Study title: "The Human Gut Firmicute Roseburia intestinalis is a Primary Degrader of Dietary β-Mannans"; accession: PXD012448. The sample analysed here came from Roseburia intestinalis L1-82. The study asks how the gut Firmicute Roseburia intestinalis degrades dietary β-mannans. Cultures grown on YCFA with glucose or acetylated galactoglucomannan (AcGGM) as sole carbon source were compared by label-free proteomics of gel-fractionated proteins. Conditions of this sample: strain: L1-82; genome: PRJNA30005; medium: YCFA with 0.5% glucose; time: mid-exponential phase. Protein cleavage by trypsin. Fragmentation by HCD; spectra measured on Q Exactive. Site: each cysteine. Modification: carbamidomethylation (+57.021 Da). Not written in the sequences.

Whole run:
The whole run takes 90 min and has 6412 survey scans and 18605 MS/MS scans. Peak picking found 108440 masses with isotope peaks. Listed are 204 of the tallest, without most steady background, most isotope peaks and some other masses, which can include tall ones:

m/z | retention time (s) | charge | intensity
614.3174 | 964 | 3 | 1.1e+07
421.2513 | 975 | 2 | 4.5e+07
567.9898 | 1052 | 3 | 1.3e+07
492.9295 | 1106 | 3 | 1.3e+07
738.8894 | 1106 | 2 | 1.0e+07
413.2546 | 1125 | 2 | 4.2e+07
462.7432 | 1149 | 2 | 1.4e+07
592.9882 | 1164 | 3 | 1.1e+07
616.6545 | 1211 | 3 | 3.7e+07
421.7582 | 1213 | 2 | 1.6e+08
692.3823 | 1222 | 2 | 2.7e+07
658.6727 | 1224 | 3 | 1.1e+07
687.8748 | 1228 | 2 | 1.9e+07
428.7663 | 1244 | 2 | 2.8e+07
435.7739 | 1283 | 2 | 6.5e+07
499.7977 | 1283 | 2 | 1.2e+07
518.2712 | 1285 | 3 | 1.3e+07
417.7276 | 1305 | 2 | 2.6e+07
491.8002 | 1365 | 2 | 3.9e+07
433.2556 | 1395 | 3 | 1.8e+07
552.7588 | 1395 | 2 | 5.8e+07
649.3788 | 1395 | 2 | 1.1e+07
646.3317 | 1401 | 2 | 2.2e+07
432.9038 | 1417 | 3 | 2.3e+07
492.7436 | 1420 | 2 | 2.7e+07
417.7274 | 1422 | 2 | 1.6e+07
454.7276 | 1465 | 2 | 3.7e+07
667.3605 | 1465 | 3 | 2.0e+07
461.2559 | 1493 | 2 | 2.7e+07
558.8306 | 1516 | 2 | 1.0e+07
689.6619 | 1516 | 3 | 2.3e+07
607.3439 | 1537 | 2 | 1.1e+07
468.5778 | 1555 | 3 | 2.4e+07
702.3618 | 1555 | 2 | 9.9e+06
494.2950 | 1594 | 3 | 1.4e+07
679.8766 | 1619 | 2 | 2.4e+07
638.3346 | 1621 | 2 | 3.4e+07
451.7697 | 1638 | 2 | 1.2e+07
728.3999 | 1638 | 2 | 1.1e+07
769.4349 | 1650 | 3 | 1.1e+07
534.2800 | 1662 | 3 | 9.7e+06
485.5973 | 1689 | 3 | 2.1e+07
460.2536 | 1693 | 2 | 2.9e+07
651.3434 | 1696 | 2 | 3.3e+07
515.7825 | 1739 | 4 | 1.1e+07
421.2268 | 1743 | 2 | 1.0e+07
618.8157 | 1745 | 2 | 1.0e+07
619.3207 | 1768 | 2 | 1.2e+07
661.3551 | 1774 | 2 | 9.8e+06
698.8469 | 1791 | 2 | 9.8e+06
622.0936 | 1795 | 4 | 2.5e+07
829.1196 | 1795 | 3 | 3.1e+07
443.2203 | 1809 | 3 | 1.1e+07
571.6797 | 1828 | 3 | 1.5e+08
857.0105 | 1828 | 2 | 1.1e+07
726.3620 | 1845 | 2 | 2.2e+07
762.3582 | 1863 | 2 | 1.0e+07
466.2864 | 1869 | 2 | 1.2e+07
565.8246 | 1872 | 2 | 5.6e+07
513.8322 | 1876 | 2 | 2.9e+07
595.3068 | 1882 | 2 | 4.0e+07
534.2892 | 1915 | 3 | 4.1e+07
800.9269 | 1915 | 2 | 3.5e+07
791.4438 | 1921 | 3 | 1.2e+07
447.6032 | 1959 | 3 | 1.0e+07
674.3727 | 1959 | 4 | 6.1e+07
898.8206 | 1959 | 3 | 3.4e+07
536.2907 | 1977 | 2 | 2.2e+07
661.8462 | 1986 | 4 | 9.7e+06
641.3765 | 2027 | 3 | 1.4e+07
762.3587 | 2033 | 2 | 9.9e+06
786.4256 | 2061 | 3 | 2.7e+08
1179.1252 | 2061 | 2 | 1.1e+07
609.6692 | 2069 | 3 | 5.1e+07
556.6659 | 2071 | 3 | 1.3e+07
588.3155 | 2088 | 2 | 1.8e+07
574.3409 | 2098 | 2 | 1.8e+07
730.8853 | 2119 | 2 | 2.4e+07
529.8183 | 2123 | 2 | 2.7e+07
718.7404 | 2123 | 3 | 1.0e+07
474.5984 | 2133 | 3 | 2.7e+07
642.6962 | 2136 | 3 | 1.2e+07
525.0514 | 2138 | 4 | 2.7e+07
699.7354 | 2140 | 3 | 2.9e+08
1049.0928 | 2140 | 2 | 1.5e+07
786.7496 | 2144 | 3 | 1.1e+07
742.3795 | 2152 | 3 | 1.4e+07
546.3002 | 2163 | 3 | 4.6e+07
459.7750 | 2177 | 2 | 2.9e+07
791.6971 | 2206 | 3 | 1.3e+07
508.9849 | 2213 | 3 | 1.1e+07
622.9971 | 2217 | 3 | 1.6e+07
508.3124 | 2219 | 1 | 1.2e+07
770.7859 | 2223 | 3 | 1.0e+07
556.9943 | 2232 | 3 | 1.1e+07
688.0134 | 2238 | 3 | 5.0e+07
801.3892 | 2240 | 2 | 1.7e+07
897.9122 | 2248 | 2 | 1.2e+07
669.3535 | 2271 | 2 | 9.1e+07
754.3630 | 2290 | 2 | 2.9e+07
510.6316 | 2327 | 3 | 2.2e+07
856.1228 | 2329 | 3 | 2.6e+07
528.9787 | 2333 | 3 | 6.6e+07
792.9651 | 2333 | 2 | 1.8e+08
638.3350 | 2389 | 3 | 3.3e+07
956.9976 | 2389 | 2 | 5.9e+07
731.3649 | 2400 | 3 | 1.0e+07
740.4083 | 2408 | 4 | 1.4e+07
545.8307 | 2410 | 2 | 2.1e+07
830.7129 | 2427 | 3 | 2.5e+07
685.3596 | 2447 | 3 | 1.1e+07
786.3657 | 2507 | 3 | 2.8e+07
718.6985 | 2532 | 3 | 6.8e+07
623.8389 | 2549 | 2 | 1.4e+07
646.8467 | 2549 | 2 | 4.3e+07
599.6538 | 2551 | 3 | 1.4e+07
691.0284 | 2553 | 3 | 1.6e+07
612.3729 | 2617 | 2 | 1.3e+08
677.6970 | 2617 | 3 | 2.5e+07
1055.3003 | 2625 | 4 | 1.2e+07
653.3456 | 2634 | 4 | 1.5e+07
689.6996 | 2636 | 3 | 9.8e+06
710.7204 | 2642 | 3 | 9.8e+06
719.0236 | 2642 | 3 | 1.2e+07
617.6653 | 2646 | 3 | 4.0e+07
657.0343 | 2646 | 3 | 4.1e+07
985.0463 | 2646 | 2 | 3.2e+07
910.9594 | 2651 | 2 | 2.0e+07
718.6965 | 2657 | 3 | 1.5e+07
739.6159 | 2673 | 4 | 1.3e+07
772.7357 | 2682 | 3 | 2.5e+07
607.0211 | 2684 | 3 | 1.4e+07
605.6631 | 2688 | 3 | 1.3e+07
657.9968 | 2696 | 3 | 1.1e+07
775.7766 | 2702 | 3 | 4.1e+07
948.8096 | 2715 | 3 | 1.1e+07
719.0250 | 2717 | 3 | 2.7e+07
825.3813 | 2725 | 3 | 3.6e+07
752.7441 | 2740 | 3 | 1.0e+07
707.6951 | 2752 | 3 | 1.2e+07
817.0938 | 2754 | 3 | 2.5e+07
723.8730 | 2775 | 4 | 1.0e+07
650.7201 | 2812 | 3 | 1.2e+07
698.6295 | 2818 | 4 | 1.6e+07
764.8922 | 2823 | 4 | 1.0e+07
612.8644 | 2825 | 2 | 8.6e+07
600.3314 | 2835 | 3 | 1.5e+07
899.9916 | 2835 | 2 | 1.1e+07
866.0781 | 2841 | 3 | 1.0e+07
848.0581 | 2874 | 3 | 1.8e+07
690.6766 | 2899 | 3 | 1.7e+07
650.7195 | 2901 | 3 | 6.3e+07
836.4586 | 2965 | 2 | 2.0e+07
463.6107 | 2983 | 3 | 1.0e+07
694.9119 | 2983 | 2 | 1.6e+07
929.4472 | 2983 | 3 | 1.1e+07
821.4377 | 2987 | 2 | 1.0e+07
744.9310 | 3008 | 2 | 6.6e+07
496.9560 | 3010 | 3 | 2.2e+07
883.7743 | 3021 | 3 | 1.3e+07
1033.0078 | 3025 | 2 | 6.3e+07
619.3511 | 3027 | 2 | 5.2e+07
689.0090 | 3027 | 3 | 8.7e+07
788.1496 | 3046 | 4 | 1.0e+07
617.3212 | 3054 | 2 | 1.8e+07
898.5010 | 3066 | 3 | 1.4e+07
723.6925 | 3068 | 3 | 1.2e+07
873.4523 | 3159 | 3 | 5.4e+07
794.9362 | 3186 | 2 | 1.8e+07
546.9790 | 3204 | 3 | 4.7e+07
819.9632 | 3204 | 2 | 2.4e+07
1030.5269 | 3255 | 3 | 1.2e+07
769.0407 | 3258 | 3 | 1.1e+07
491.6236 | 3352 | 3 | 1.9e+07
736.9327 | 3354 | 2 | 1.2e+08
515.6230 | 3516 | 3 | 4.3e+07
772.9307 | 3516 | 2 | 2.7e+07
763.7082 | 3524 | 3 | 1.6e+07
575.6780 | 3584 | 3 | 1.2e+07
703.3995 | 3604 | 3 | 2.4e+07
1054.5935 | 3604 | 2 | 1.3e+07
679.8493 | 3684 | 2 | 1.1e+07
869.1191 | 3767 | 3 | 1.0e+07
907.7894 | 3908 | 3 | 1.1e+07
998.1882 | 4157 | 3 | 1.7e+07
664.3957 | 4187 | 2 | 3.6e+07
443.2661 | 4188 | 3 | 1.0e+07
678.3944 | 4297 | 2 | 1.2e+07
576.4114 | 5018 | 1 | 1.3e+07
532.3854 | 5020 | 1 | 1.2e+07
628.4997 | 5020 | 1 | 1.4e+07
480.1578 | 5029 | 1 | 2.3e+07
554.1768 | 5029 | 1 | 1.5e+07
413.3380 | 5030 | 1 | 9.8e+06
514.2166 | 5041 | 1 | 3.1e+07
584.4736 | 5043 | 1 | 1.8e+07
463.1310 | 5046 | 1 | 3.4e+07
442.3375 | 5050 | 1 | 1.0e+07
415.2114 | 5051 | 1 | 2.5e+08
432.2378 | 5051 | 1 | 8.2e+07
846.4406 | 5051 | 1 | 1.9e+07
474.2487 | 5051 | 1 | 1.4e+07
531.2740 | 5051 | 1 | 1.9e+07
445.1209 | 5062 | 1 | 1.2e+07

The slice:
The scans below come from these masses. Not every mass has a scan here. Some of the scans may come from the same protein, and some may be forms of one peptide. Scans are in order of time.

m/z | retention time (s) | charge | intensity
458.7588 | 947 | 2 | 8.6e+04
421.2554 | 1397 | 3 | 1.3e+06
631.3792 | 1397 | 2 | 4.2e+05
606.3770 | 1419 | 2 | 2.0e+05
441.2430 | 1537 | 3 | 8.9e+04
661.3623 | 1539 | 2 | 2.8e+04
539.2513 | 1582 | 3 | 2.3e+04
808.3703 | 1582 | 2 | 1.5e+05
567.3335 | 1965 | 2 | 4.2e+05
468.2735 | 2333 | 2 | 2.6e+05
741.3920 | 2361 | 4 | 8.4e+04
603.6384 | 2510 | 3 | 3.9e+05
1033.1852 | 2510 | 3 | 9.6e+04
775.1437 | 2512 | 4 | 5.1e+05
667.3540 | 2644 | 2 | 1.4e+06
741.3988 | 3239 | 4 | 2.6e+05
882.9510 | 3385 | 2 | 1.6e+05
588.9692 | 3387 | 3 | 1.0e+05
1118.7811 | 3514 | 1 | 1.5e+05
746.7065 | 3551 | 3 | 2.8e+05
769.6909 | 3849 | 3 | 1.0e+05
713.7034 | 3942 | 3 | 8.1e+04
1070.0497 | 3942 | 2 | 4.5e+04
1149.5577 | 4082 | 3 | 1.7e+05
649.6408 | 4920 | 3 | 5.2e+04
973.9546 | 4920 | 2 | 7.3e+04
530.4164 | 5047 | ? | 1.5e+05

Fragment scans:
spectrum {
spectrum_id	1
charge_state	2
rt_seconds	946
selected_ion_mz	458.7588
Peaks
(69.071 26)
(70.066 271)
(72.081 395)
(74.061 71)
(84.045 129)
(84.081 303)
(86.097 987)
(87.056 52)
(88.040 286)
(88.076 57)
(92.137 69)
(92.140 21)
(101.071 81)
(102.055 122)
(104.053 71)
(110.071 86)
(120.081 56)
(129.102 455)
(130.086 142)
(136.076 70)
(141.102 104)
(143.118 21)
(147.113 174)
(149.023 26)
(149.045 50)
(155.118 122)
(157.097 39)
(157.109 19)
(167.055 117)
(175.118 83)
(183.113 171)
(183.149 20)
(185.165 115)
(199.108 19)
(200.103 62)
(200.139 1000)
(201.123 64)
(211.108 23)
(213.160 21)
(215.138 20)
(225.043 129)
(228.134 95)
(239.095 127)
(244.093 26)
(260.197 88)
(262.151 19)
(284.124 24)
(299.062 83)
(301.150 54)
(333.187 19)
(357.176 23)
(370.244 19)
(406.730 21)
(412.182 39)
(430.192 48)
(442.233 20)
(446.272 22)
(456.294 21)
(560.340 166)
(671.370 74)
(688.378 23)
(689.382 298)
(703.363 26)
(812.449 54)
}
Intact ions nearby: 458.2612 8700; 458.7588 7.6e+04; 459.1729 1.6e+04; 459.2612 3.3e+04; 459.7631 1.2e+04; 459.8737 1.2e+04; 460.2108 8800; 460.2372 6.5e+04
Fragment assignments: imm(T) 74.061, imm(E-H2O) 84.045, imm(K-NH3) 84.081, imm(L/I) 86.097, a1 87.056, imm(Q) 101.071, imm(E) 102.055, y1-H2O 129.102, y1-NH3 130.086, y1 147.113, internal-AQ 200.103, a2 200.139, b2-NH3 211.108, b2 228.134, y2 260.197, internal-TAQ 301.150, b3 357.176, y3-H2O 370.244, internal-ETAQ 430.192, y5 560.340, y6-H2O 671.370, y6 689.382
Best hit: NIETAQLK
Chance of being right: 0.95
Runners-up: none
From: Large ribosomal subunit protein bL19 (rplS, C7GEV1)

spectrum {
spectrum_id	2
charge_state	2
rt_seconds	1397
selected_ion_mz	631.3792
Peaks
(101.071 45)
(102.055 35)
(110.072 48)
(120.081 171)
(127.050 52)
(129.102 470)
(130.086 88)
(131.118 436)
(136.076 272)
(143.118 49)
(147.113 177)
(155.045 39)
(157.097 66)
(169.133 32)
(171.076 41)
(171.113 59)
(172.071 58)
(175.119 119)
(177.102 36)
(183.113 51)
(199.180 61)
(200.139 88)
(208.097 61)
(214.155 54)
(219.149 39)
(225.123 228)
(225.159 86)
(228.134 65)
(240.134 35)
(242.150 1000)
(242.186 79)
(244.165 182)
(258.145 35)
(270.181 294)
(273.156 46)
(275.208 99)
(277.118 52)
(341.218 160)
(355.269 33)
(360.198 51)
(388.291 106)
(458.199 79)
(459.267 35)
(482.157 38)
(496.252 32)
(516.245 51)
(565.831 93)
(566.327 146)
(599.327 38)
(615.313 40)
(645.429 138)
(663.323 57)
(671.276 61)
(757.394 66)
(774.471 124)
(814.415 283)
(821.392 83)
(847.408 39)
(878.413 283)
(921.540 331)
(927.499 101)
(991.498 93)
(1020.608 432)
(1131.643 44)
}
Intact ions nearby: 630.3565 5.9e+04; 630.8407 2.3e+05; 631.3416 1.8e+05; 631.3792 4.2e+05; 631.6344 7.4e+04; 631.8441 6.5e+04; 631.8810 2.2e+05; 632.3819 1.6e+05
Fragment assignments: imm(Q) 101.071, imm(E) 102.055, imm(F) 120.081, y1-H2O 129.102, y1-NH3 130.086, y1 147.113, internal-QV-CO 200.139, a2 214.155, b2-NH3 225.123, internal-QV 228.134, internal-GTV-H2O 240.134, b2 242.150, internal-LK 242.186, internal-GTV 258.145, y2 275.208, internal-FE 277.118, b3 341.218, y3 388.291, y10-H2O++ 565.831, y10-NH3++ 566.327, y6 645.429, b7-H2O 757.394, y7 774.471, y8 921.540, y9 1020.608, y10-NH3 1131.643
Best hit: IQVFEGTVLKK
Chance of being right: 0.99
Runners-up: none
From: Large ribosomal subunit protein bL19 (rplS, C7GEV1)
Likely also present: VGILGGTGM(ox)VGQR (2+, m/z 630.84): b2 157.097, y1 175.119, b3 270.181, y3 360.198, y4 459.267, y6 663.323, y8 821.392, y9 878.413, y10 991.498

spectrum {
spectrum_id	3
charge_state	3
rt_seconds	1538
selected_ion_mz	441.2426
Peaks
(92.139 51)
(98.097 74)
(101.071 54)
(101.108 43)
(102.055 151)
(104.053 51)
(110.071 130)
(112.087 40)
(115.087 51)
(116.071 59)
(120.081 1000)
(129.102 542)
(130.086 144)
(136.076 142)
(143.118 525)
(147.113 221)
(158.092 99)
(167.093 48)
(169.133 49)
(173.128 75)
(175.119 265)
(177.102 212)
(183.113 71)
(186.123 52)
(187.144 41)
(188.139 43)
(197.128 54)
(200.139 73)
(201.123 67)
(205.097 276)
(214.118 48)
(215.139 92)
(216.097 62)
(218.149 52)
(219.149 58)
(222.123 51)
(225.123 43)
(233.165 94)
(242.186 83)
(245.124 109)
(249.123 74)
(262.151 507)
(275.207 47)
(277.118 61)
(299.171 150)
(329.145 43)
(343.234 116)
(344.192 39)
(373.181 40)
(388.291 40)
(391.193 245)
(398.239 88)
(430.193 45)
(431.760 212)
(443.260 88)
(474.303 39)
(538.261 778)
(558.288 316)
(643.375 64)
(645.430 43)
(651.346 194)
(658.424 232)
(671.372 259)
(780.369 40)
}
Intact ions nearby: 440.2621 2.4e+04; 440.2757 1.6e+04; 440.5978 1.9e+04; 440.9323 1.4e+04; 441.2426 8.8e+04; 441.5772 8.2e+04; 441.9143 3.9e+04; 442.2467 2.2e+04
Fragment assignments: a1 101.108, imm(E) 102.055, imm(R-NH3) 112.087, imm(F) 120.081, y1-NH3 158.092, y1 175.119, internal-NV-CO 186.123, internal-NV 214.118, internal-TN 216.097, y2-NH3 245.124, internal-FE-CO 249.123, y2 262.151, internal-FE 277.118, internal-NVD 329.145, b3 344.192, y3-H2O 373.181, y3 391.193, internal-TNVD 430.193, b4 443.260, y4 538.261, b5 558.288, a6 643.375, y5 651.346, b6 671.372
Best hit: KTNVDILFESR
Chance of being right: 0.99
Runners-up: none
From: Bifunctional phosphatase/peptidyl-prolyl cis-trans isomerase (RIL182_01165, C7G600)

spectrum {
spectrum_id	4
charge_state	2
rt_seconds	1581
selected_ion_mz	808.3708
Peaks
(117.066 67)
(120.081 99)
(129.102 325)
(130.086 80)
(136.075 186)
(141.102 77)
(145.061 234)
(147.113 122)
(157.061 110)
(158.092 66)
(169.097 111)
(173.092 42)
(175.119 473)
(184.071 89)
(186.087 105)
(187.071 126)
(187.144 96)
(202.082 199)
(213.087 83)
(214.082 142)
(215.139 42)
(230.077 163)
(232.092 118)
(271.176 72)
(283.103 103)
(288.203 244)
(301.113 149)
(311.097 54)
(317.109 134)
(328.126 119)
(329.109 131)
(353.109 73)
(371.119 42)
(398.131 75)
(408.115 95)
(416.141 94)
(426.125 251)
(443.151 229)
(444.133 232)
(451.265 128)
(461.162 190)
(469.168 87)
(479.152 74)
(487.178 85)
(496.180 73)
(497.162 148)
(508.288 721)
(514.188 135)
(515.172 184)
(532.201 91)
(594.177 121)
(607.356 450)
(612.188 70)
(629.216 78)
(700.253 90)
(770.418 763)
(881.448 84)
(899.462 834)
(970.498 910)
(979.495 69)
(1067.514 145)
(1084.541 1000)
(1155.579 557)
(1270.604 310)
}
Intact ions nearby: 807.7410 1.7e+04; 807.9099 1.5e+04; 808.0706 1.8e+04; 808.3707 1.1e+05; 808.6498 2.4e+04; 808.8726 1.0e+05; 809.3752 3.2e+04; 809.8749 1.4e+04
Fragment assignments: a2 117.066, imm(Y) 136.075, b2 145.061, y1-NH3 158.092, y1 175.119, internal-SN-H2O 184.071, internal-AN 186.087, internal-DA 187.071, internal-SN 202.082, b3-H2O 214.082, internal-ND 230.077, b3 232.092, y2-NH3 271.176, y2 288.203, internal-NDA 301.113, internal-SND 317.109, b4-H2O 328.126, b4-NH3 329.109, b5-H2O 443.151, b5-NH3 444.133, y3 451.265, b5 461.162, y4 508.288, b6-H2O 514.188, b6-NH3 515.172, b6 532.201, y5 607.356, b7-NH3 629.216, b8-NH3 700.253, y6 770.418, y7-H2O 881.448, y7 899.462, y8 970.498, y9-NH3 1067.514, y9 1084.541, y10 1155.579, y11 1270.604
Best hit: SGSNDANAEYVGYLR
Chance of being right: 0.99
Runners-up: none
From: M18 family aminopeptidase (ROSINTL182_05102, C7G5E4)

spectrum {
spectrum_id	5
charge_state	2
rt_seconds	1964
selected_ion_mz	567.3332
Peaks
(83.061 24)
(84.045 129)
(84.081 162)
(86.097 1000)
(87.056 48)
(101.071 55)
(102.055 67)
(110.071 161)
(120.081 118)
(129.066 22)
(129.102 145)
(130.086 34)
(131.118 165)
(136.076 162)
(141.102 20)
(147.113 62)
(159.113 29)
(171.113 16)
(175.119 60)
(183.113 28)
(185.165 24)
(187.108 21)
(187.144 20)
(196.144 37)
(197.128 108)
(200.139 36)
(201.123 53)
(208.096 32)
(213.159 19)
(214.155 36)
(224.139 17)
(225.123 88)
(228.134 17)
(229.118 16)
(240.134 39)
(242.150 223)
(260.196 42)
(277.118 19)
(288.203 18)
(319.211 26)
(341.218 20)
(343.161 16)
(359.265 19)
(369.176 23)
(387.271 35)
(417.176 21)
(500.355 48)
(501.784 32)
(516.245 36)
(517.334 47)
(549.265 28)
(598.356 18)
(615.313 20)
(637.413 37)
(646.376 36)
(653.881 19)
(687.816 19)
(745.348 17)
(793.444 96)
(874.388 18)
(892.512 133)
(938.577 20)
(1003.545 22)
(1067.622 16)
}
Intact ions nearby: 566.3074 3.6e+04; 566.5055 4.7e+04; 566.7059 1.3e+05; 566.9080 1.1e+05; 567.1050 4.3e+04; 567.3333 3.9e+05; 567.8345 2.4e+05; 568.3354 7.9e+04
Compared with scan 2, the neutral mass is about 128.09 Da lighter. Recurring here: scan 2's b2, b3 and y1. Moved by the same mass: scan 2's y3 to 260.196 (y2 here), y6 to 517.334 (y5 here), y7 to 646.376 (y6 here), y8 to 793.444 (y7 here), y9 to 892.512 (y8 here).
Fragment assignments: imm(E-H2O) 84.045, imm(K-NH3) 84.081, imm(L/I) 86.097, imm(Q) 101.071, imm(E) 102.055, imm(F) 120.081, y1-H2O 129.102, y1-NH3 130.086, y1 147.113, internal-TV-H2O 183.113, internal-VL-CO 185.165, internal-QV-CO 200.139, internal-TV 201.123, internal-VL 213.159, a2 214.155, b2-H2O 224.139, b2-NH3 225.123, internal-QV 228.134, b2 242.150, y2 260.196, internal-FE 277.118, b3 341.218, y3 359.265, y9-H2O++ 501.784, y5 517.334, y6 646.376, y7 793.444, y8 892.512, y9-NH3 1003.545
Best hit: IQVFEGTVLK
Chance of being right: 0.99
Runners-up: none
From: Large ribosomal subunit protein bL19 (rplS, C7GEV1)

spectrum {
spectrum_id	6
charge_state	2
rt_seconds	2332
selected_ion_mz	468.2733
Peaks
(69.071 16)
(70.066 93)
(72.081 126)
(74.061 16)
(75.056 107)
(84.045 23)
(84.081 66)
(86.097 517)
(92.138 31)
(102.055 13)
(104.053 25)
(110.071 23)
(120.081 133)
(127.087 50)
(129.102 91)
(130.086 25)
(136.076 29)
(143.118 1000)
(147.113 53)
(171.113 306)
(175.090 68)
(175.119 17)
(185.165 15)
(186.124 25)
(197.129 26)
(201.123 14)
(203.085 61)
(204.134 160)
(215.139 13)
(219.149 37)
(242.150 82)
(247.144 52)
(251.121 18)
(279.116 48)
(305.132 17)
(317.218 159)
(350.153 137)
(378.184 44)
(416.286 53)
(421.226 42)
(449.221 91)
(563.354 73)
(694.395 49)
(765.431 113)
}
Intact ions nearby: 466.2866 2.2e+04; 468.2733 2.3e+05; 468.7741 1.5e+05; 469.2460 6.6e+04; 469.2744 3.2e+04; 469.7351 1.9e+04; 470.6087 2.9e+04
Fragment assignments: imm(V) 72.081, imm(K-NH3) 84.081, imm(L/I) 86.097, imm(M) 104.053, imm(F) 120.081, y1-H2O 129.102, y1-NH3 130.086, a2 143.118, y1 147.113, b2 171.113, internal-AM-CO 175.090, y2-H2O 186.124, internal-AM 203.085, y2 204.134, internal-FV-CO 219.149, b3 242.150, internal-FV 247.144, internal-MF-CO 251.121, internal-MF 279.116, y3 317.218, internal-AMF 350.153, internal-MFV 378.184, y4 416.286, internal-AMFV 449.221, y5 563.354, y6 694.395, y7 765.431
Best hit: GIAMFVIGK
Chance of being right: 0.99
Runners-up: none
From: M18 family aminopeptidase (ROSINTL182_05102, C7G5E4)

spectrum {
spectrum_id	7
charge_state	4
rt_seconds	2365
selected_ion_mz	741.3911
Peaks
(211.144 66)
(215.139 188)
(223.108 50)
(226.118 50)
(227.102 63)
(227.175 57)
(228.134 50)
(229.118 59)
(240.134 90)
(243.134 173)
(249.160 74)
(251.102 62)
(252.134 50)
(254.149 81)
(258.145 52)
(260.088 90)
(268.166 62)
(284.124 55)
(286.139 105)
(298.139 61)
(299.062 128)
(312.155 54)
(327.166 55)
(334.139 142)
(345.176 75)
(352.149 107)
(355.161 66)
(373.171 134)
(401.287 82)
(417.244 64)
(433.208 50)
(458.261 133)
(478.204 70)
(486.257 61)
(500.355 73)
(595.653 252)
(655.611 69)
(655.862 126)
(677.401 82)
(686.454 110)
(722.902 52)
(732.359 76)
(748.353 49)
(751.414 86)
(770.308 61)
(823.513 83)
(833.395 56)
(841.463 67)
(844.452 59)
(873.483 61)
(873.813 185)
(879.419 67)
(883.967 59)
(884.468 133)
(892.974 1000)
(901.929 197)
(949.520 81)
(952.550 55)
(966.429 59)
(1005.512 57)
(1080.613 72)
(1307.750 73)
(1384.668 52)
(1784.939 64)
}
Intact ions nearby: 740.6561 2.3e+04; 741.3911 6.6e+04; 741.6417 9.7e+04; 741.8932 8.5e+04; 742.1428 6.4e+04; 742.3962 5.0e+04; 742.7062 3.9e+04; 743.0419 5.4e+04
Fragment assignments: internal-IP 211.144, internal-IE-CO 215.139, internal-SY-CO 223.108, internal-LI 227.175, internal-NL 228.134, internal-EV 229.118, internal-IE 243.134, internal-SY 251.102, internal-SN(deam)G 260.088, internal-IPG 268.166, internal-PGE 284.124, internal-N(deam)GI 286.139, b3-H2O 298.139, internal-TSY-H2O 334.139, a4 345.176, internal-TSY 352.149, b4-H2O 355.161, b4 373.171, y3 401.287, a5 458.261, internal-PGEGH 478.204, b5 486.257, y4 500.355, y16+++ 595.653, y6 686.454, y12++ 722.902, y13++ 751.414, y7 823.513, y15++ 844.452, y16-H2O++ 883.967, y16-NH3++ 884.468, y16++ 892.974, y17++ 949.520, y8 952.550, y9 1080.613, y11 1307.750, y16 1784.939
Best hit: LSN(deam)GIEVTSYIPGEGHNLQEHSVVLIR
Chance of being right: 0.95
Runners-up: none
From: Small ribosomal subunit protein uS12 (rpsL, C7GG90)

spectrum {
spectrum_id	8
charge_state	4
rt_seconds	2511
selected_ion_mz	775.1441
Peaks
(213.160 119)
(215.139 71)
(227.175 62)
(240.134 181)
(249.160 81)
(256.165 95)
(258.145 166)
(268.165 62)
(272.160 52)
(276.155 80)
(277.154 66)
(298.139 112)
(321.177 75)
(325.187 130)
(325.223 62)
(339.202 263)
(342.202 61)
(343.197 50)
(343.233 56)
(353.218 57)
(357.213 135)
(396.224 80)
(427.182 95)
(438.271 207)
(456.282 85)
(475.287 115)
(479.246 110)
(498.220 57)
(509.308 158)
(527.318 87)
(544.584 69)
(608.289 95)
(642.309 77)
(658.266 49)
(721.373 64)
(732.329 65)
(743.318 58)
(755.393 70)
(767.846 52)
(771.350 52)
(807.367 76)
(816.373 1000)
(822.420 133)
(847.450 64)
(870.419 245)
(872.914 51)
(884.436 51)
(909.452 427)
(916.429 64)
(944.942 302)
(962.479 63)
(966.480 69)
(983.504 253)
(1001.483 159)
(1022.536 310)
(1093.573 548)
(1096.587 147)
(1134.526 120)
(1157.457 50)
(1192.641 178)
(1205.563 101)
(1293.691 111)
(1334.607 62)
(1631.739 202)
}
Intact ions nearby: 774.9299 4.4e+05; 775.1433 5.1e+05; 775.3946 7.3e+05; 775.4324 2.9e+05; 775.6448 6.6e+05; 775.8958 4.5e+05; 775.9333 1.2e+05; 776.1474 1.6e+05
Fragment assignments: b2 213.160, internal-LI 227.175, y2-H2O 258.145, y2 276.155, internal-PAE 298.139, b3 342.202, internal-PAEE 427.182, y4 475.287, internal-PAEEA 498.220, y15+++ 544.584, b6 642.309, y13++ 732.329, b7 755.393, y14++ 767.846, y15-H2O++ 807.367, y15++ 816.373, y7 847.450, b8 870.419, y16++ 872.914, y17++ 916.429, y18++ 944.942, y8 962.479, b9-NH3 966.480, b9 983.504, y19++ 1001.483, b10 1096.587, y10 1134.526, b11-NH3 1192.641, y11 1205.563, y12 1334.607, y15 1631.739
Best hit: VIEGENLDLIIGSIPAEEAGDDKEDAKEK
Chance of being right: 0.99
Runners-up: none
From: M18 family aminopeptidase (ROSINTL182_05102, C7G5E4)

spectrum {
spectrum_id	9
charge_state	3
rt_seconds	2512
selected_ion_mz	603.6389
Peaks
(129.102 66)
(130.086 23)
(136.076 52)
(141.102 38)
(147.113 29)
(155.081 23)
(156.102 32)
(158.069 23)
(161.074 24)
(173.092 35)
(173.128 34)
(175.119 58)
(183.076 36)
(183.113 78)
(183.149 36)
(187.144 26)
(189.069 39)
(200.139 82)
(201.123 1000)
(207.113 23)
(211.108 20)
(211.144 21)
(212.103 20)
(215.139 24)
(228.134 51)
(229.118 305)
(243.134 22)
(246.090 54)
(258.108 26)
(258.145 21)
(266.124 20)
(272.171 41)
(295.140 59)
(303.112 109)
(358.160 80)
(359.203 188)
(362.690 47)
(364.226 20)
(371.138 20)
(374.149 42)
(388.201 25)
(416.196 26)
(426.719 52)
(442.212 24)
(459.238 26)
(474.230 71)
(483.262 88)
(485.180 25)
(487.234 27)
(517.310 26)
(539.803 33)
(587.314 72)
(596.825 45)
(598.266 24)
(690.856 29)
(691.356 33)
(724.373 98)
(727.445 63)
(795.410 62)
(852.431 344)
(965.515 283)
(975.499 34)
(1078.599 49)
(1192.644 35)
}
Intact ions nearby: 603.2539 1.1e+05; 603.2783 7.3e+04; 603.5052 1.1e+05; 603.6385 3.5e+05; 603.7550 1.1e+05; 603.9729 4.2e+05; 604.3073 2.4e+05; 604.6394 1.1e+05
Fragment assignments: internal-GM-CO 161.074, y1 175.119, internal-GM 189.069, internal-NI-CO 200.139, a2 201.123, b2-H2O 211.108, internal-LE-CO 215.139, internal-NI 228.134, b2 229.118, internal-LE 243.134, internal-MN 246.090, internal-EAG 258.108, internal-GAH 266.124, y2 272.171, internal-GMN 303.112, b3 358.160, y3 359.203, y6++ 362.690, internal-AGMN 374.149, internal-GMNI 416.196, y8++ 426.719, y4 474.230, y9++ 483.262, y10++ 539.803, y5 587.314, y11++ 596.825, y13++ 690.856, y13++ M+1 691.356, y6 724.373, y7 795.410, y8 852.431, y9 965.515, y10 1078.599, y11 1192.644
Best hit: DLEAGMNILGAHIDSPR
Chance of being right: 0.99
Runners-up: none
From: M18 family aminopeptidase (ROSINTL182_05102, C7G5E4)

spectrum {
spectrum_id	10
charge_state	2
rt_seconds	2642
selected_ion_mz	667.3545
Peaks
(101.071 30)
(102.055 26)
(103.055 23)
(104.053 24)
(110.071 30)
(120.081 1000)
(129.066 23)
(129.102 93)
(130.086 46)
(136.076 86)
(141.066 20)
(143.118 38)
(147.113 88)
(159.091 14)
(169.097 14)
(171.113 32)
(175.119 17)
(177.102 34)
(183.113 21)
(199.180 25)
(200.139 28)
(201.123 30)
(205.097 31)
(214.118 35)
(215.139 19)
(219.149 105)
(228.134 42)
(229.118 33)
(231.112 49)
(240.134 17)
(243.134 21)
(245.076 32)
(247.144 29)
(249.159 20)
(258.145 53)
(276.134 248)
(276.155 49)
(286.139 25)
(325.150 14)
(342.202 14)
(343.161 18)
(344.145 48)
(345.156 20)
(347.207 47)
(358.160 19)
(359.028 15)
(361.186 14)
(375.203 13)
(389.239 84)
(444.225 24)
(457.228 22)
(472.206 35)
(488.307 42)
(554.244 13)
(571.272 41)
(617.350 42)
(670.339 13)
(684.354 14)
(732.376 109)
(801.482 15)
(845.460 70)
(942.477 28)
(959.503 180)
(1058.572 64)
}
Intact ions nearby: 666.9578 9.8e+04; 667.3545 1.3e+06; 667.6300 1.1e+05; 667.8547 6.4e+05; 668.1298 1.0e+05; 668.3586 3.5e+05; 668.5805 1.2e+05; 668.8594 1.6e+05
Fragment assignments: a2 101.071, imm(E) 102.055, imm(F) 120.081, b2 129.066, y1-H2O 129.102, y1-NH3 130.086, y1 147.113, internal-GF-CO 177.102, internal-NL-CO 200.139, internal-LD-CO 201.123, internal-GF 205.097, internal-VN 214.118, internal-LE-CO 215.139, internal-FV-CO 219.149, internal-NL 228.134, internal-LD 229.118, internal-LE 243.134, internal-DE 245.076, internal-FV 247.144, y2-H2O 258.145, b3 276.134, y2 276.155, internal-EVL 342.202, internal-NLD 343.161, internal-DEV 344.145, a4 347.207, internal-LDE 358.160, internal-FVN 361.186, b4 375.203, y3 389.239, internal-LDEV 457.228, internal-NLDE 472.206, y4 488.307, y5 617.350, y6 732.376, y7 845.460, y8-NH3 942.477, y8 959.503
Best hit: AGFVNLDEVLEK
Chance of being right: 0.99
Runners-up: none
From: M18 family aminopeptidase (ROSINTL182_05102, C7G5E4)

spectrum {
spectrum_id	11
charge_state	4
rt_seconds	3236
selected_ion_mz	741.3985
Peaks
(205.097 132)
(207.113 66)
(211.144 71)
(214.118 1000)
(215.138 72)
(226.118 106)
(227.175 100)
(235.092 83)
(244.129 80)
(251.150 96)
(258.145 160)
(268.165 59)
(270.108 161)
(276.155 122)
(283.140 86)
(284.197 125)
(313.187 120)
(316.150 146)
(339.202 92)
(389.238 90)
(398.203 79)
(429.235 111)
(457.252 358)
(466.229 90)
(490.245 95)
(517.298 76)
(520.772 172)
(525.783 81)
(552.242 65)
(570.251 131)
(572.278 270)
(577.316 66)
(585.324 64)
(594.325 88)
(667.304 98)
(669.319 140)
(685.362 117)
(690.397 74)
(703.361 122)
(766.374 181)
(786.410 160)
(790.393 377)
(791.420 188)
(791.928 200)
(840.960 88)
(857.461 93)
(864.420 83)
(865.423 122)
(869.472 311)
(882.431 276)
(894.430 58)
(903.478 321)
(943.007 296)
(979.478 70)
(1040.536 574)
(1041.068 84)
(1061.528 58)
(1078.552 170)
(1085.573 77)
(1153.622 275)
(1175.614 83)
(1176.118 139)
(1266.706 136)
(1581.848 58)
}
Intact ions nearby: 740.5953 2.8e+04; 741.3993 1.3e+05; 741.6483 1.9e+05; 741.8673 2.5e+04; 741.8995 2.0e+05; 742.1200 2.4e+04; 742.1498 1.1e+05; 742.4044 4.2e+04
Fragment assignments: internal-FG 205.097, b2 214.118, internal-LL 227.175, internal-DK 244.129, internal-IH 251.150, y2-H2O 258.145, internal-PGD 270.108, y2 276.155, b3 313.187, internal-SDL 316.150, y3 389.238, internal-GDKP 398.203, internal-SDLL 429.235, internal-PGDPV 466.229, b10++ 490.245, y4 517.298, y9++ 520.772, y10++ 577.316, y12++ 690.397, y6 703.361, y7 790.393, y14++ 791.420, y14++ M+1 791.928, y15++ 840.960, b9-H2O 864.420, y16++ 869.472, b9 882.431, y8 903.478, y17++ 943.007, b10 979.478, y9 1040.536, y19++ 1041.068, b11-NH3 1061.528, b11 1078.552, y10 1153.622, y22++ 1175.614, y22++ M+1 1176.118, y11 1266.706, y14 1581.848
Best hit: VNVGDKPGDPVFGVSDLLIHLSGEQLEK
Chance of being right: 0.99
Runners-up: none
From: M18 family aminopeptidase (ROSINTL182_05102, C7G5E4)

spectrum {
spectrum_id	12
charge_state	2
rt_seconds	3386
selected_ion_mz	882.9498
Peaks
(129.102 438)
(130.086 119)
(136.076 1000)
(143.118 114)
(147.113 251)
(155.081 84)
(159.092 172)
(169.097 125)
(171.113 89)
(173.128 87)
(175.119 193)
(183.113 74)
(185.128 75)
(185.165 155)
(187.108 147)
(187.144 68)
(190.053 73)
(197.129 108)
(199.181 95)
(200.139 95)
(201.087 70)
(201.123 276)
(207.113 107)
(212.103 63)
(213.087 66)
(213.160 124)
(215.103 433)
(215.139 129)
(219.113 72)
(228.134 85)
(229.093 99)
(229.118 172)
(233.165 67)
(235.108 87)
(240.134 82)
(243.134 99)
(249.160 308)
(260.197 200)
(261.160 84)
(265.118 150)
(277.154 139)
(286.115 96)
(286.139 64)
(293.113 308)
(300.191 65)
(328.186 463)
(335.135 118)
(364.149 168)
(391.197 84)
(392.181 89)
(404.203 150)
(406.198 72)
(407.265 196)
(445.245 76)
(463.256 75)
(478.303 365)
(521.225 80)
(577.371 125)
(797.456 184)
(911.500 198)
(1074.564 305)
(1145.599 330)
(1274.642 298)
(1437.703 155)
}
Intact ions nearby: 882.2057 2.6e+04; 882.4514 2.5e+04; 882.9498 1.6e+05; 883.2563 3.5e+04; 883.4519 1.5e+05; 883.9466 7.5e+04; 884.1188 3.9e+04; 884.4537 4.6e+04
Fragment assignments: y1-H2O 129.102, y1-NH3 130.086, imm(Y) 136.076, internal-VA-CO 143.118, y1 147.113, internal-VA 171.113, a2 187.108, internal-EA 201.087, internal-DL-CO 201.123, internal-AY-CO 207.113, b2 215.103, internal-AF 219.113, internal-DL 229.118, internal-FL-CO 233.165, internal-AY 235.108, internal-LY-CO 249.160, y2 260.197, internal-FL 261.160, internal-YE-CO 265.118, internal-LY 277.154, internal-YE 293.113, a3 300.191, b3 328.186, internal-YNG 335.135, internal-YEA 364.149, internal-GYVA 391.197, internal-DLY 392.181, internal-LYE 406.198, y3 407.265, y4 478.303, internal-DLYE 521.225, y5 577.371, y7 797.456, y8 911.500, y9 1074.564, y10 1145.599, y11 1274.642, y12 1437.703
Best hit: VDLYEAYNGYVAFLK
Chance of being right: 0.99
Runners-up: none
From: M18 family aminopeptidase (ROSINTL182_05102, C7G5E4)

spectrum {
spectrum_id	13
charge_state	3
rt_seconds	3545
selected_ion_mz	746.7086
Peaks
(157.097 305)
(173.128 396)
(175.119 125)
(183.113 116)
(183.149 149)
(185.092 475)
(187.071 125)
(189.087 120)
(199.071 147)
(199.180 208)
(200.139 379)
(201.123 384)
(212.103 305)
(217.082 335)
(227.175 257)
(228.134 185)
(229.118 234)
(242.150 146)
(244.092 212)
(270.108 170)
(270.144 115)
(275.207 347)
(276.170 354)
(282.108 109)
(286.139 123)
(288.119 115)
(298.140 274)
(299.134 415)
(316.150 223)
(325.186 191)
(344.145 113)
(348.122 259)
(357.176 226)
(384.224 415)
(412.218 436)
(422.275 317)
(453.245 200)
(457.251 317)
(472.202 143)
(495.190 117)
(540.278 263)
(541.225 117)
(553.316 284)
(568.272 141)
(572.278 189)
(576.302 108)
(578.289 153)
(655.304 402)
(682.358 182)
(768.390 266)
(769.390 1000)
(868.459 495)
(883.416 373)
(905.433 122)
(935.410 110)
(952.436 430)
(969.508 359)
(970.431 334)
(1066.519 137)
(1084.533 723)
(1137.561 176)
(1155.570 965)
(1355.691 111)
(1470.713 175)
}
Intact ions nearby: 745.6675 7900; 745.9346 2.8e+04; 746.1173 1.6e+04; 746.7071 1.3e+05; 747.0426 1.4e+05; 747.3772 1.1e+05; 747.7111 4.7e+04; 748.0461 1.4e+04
Fragment assignments: no assignments
Best hit: no peptide assigned

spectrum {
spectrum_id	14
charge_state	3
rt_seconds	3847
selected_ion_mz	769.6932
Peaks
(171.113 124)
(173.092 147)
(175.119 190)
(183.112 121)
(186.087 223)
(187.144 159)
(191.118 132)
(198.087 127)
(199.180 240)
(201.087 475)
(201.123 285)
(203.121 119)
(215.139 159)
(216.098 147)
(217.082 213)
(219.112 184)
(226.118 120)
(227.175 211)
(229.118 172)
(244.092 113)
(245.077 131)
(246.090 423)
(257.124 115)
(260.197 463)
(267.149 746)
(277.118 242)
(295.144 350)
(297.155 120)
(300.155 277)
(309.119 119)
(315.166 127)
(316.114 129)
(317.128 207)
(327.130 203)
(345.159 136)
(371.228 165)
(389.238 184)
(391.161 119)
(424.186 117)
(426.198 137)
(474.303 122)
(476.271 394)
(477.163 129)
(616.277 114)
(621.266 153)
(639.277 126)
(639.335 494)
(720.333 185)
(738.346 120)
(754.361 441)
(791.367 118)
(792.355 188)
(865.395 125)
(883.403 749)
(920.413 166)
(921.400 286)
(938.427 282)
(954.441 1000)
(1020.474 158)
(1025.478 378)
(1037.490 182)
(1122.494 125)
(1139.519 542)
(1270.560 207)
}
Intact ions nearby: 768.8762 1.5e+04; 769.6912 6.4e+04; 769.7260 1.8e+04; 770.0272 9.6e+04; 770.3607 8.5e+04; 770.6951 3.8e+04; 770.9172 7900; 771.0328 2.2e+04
Fragment assignments: internal-VA 171.113, internal-AE-CO 173.092, internal-TV-H2O 183.112, internal-NA 186.087, internal-NT-H2O 198.087, internal-AE 201.087, internal-TV 201.123, internal-NT 216.098, internal-SE 217.082, internal-EV 229.118, internal-EN 244.092, internal-ED 245.077, internal-MN 246.090, internal-NAA 257.124, y2 260.197, a2 267.149, internal-FE 277.118, b2 295.144, internal-NTV-H2O 297.155, internal-VAE 300.155, internal-NTV 315.166, internal-AED 316.114, internal-MNA 317.128, internal-VMN 345.159, y3-H2O 371.228, y3 389.238, internal-FEN 391.161, b3 424.186, y4 476.271, b5-H2O 621.266, b5 639.277, y5 639.335, b6-H2O 720.333, b6 738.346, y6 754.361, b7-H2O 791.367, b7-NH3 792.355, y7-H2O 865.395, y7 883.403, b8-H2O 920.413, b8-NH3 921.400, b8 938.427, y8 954.441, b9-NH3 1020.474, y9 1025.478, b9 1037.490, y10-NH3 1122.494, y10 1139.519, y11 1270.560
Best hit: FFENTVAEVMNAAEDYSELK
Chance of being right: 0.99
Runners-up: none
From: M18 family aminopeptidase (ROSINTL182_05102, C7G5E4)

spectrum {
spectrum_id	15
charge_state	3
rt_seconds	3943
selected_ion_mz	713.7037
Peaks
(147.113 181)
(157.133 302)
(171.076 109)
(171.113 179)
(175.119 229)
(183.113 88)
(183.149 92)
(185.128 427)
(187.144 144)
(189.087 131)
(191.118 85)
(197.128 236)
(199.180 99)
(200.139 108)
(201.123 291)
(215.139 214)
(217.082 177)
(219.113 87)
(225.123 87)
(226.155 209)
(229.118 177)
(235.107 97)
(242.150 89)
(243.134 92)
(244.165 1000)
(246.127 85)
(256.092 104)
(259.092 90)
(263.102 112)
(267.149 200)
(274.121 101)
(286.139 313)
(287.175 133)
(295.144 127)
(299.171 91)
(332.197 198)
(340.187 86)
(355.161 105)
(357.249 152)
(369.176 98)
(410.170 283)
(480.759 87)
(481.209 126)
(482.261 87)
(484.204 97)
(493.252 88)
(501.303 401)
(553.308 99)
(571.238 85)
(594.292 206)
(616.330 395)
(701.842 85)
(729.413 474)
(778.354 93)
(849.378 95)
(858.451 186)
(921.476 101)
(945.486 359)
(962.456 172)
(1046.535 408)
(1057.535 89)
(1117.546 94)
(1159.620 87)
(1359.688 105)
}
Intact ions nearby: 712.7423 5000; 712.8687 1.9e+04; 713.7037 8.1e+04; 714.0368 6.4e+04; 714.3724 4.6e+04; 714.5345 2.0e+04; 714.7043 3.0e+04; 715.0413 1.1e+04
Fragment assignments: y1 147.113, a2 157.133, internal-TS-H2O 171.076, internal-SL-H2O 183.113, b2 185.128, internal-TL-CO 187.144, internal-TS 189.087, internal-AF-CO 191.118, internal-TL-H2O 197.128, internal-SL 201.123, internal-TL 215.139, internal-SE 217.082, internal-AF 219.113, internal-EI-H2O 225.123, y2-H2O 226.155, internal-DI 229.118, internal-FD-CO 235.107, y5-H2O++ 242.150, internal-EI 243.134, y2 244.165, internal-FD 263.102, internal-FF-CO 267.149, internal-IDG 286.139, internal-FF 295.144, b3 332.197, y3 357.249, internal-FFD 410.170, internal-AFFD 481.209, y5 501.303, b5 594.292, y6 616.330, y7 729.413, y8 858.451, y9 945.486, b9-H2O 962.456, y10 1046.535, y11 1159.620
Best hit: IAFFDIDGTLTSEIDGSLPK
Chance of being right: 0.99
Runners-up: none
From: Bifunctional phosphatase/peptidyl-prolyl cis-trans isomerase (RIL182_01165, C7G600)

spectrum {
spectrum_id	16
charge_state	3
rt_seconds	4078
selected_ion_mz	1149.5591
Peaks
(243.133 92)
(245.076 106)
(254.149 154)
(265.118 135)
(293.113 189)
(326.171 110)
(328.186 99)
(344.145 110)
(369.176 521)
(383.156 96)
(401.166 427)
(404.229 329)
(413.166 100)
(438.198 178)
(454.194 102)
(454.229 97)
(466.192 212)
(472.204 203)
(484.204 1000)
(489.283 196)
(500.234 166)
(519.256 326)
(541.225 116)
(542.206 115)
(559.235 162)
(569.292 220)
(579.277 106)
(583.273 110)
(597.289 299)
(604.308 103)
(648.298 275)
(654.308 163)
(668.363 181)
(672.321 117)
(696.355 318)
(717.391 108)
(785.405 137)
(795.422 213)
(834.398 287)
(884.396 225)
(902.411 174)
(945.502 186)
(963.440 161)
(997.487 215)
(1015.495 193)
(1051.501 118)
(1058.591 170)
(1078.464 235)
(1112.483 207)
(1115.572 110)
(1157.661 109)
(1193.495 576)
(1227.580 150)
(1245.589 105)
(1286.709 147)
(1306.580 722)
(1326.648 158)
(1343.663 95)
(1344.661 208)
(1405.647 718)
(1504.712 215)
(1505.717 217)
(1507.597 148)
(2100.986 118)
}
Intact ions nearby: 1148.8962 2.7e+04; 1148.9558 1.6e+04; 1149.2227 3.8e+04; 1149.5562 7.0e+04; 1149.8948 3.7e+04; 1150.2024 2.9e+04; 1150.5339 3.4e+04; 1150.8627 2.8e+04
Fragment assignments: no assignments
Best hit: no peptide assigned

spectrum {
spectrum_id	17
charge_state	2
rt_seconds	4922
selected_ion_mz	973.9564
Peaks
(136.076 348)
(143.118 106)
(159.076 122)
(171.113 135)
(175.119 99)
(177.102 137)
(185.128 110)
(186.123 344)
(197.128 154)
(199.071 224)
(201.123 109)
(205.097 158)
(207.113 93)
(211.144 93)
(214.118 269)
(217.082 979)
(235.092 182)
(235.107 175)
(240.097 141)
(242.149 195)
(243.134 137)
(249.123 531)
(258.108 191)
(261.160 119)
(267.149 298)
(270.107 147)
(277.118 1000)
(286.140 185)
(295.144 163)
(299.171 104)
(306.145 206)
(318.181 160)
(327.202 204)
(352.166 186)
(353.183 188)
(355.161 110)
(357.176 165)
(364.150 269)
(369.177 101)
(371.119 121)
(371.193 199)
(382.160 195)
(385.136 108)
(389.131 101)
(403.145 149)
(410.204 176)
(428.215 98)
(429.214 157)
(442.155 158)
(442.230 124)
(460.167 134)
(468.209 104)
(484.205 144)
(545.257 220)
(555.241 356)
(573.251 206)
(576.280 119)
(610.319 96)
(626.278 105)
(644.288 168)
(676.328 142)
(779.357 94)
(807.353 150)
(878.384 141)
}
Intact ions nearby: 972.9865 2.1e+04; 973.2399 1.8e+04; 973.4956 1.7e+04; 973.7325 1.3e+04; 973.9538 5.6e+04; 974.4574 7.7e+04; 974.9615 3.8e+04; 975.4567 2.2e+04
Fragment assignments: imm(Y) 136.076, b2 159.076, y2-H2O 217.082, y2 235.092, internal-GIA 242.149, b3-H2O 270.107, internal-DGI 286.140, internal-QLG 299.171, internal-AYA 306.145, internal-LGF 318.181, internal-GFF 352.166, internal-LEQ-H2O 353.183, internal-DGIA 357.176, y3-H2O 364.150, internal-LEQ 371.193, y3 382.160, b4-H2O 385.136, internal-SEDG 389.131, b4 403.145, internal-EQLG 428.215, b5-H2O 442.155, internal-ALEQ 442.230, b5 460.167, a6 545.257, b6-H2O 555.241, b6 573.251, b7-H2O 626.278, b7 644.288, a8 779.357, b8 807.353, b9 878.384
Best hit: ASEDGIAYALEQLGFFES
Chance of being right: 0.99
Runners-up: none
From: Bifunctional phosphatase/peptidyl-prolyl cis-trans isomerase (RIL182_01165, C7G600)

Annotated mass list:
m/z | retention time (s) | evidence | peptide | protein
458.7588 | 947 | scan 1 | NIETAQLK | rplS
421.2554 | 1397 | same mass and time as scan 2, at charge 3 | IQVFEGTVLKK | rplS
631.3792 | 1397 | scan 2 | IQVFEGTVLKK | rplS
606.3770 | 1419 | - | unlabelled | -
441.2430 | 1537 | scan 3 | KTNVDILFESR | Bifunctional phosphatase/peptidyl-prolyl cis-trans isomerase (C7G600)
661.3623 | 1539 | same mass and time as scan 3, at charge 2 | KTNVDILFESR | Bifunctional phosphatase/peptidyl-prolyl cis-trans isomerase (C7G600)
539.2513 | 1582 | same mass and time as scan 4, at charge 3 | SGSNDANAEYVGYLR | M18 family aminopeptidase (C7G5E4)
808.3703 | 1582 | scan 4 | SGSNDANAEYVGYLR | M18 family aminopeptidase (C7G5E4)
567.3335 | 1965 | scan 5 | IQVFEGTVLK | rplS
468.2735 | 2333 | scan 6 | GIAMFVIGK | M18 family aminopeptidase (C7G5E4)
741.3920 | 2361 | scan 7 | LSN(deam)GIEVTSYIPGEGHNLQEHSVVLIR | rpsL
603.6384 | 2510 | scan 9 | DLEAGMNILGAHIDSPR | M18 family aminopeptidase (C7G5E4)
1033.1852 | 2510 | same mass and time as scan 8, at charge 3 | VIEGENLDLIIGSIPAEEAGDDKEDAKEK | M18 family aminopeptidase (C7G5E4)
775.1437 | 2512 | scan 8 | VIEGENLDLIIGSIPAEEAGDDKEDAKEK | M18 family aminopeptidase (C7G5E4)
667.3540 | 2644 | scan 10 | AGFVNLDEVLEK | M18 family aminopeptidase (C7G5E4)
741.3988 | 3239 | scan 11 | VNVGDKPGDPVFGVSDLLIHLSGEQLEK | M18 family aminopeptidase (C7G5E4)
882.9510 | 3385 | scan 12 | VDLYEAYNGYVAFLK | M18 family aminopeptidase (C7G5E4)
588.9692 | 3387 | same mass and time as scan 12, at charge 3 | VDLYEAYNGYVAFLK | M18 family aminopeptidase (C7G5E4)
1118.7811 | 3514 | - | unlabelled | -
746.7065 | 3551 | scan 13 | unlabelled | -
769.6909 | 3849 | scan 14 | FFENTVAEVMNAAEDYSELK | M18 family aminopeptidase (C7G5E4)
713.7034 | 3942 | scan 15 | IAFFDIDGTLTSEIDGSLPK | Bifunctional phosphatase/peptidyl-prolyl cis-trans isomerase (C7G600)
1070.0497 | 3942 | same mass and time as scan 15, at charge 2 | IAFFDIDGTLTSEIDGSLPK | Bifunctional phosphatase/peptidyl-prolyl cis-trans isomerase (C7G600)
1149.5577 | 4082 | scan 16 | unlabelled | -
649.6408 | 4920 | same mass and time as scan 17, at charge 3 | ASEDGIAYALEQLGFFES | Bifunctional phosphatase/peptidyl-prolyl cis-trans isomerase (C7G600)
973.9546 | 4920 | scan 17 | ASEDGIAYALEQLGFFES | Bifunctional phosphatase/peptidyl-prolyl cis-trans isomerase (C7G600)
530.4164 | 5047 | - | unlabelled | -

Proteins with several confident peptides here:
- Scans 1, 2 and 5: 3 peptides of Large ribosomal subunit protein bL19 (rplS, C7GEV1). These scans cover residues 9-16 and 42-52 of its 117 residues.
- Scans 3, 15 and 17: 3 peptides of Bifunctional phosphatase/peptidyl-prolyl cis-trans isomerase (RIL182_01165, C7G600). These scans cover residues 4-23, 96-106 and 249-266 of its 266 residues.
- Scans 4, 6, 8, 9, 10, 11, 12 and 14: 8 peptides of M18 family aminopeptidase (ROSINTL182_05102, C7G5E4). These scans cover residues 56-67, 85-93, 95-111, 162-189, 194-222, 315-334, 385-399 and 456-470 of its 472 residues.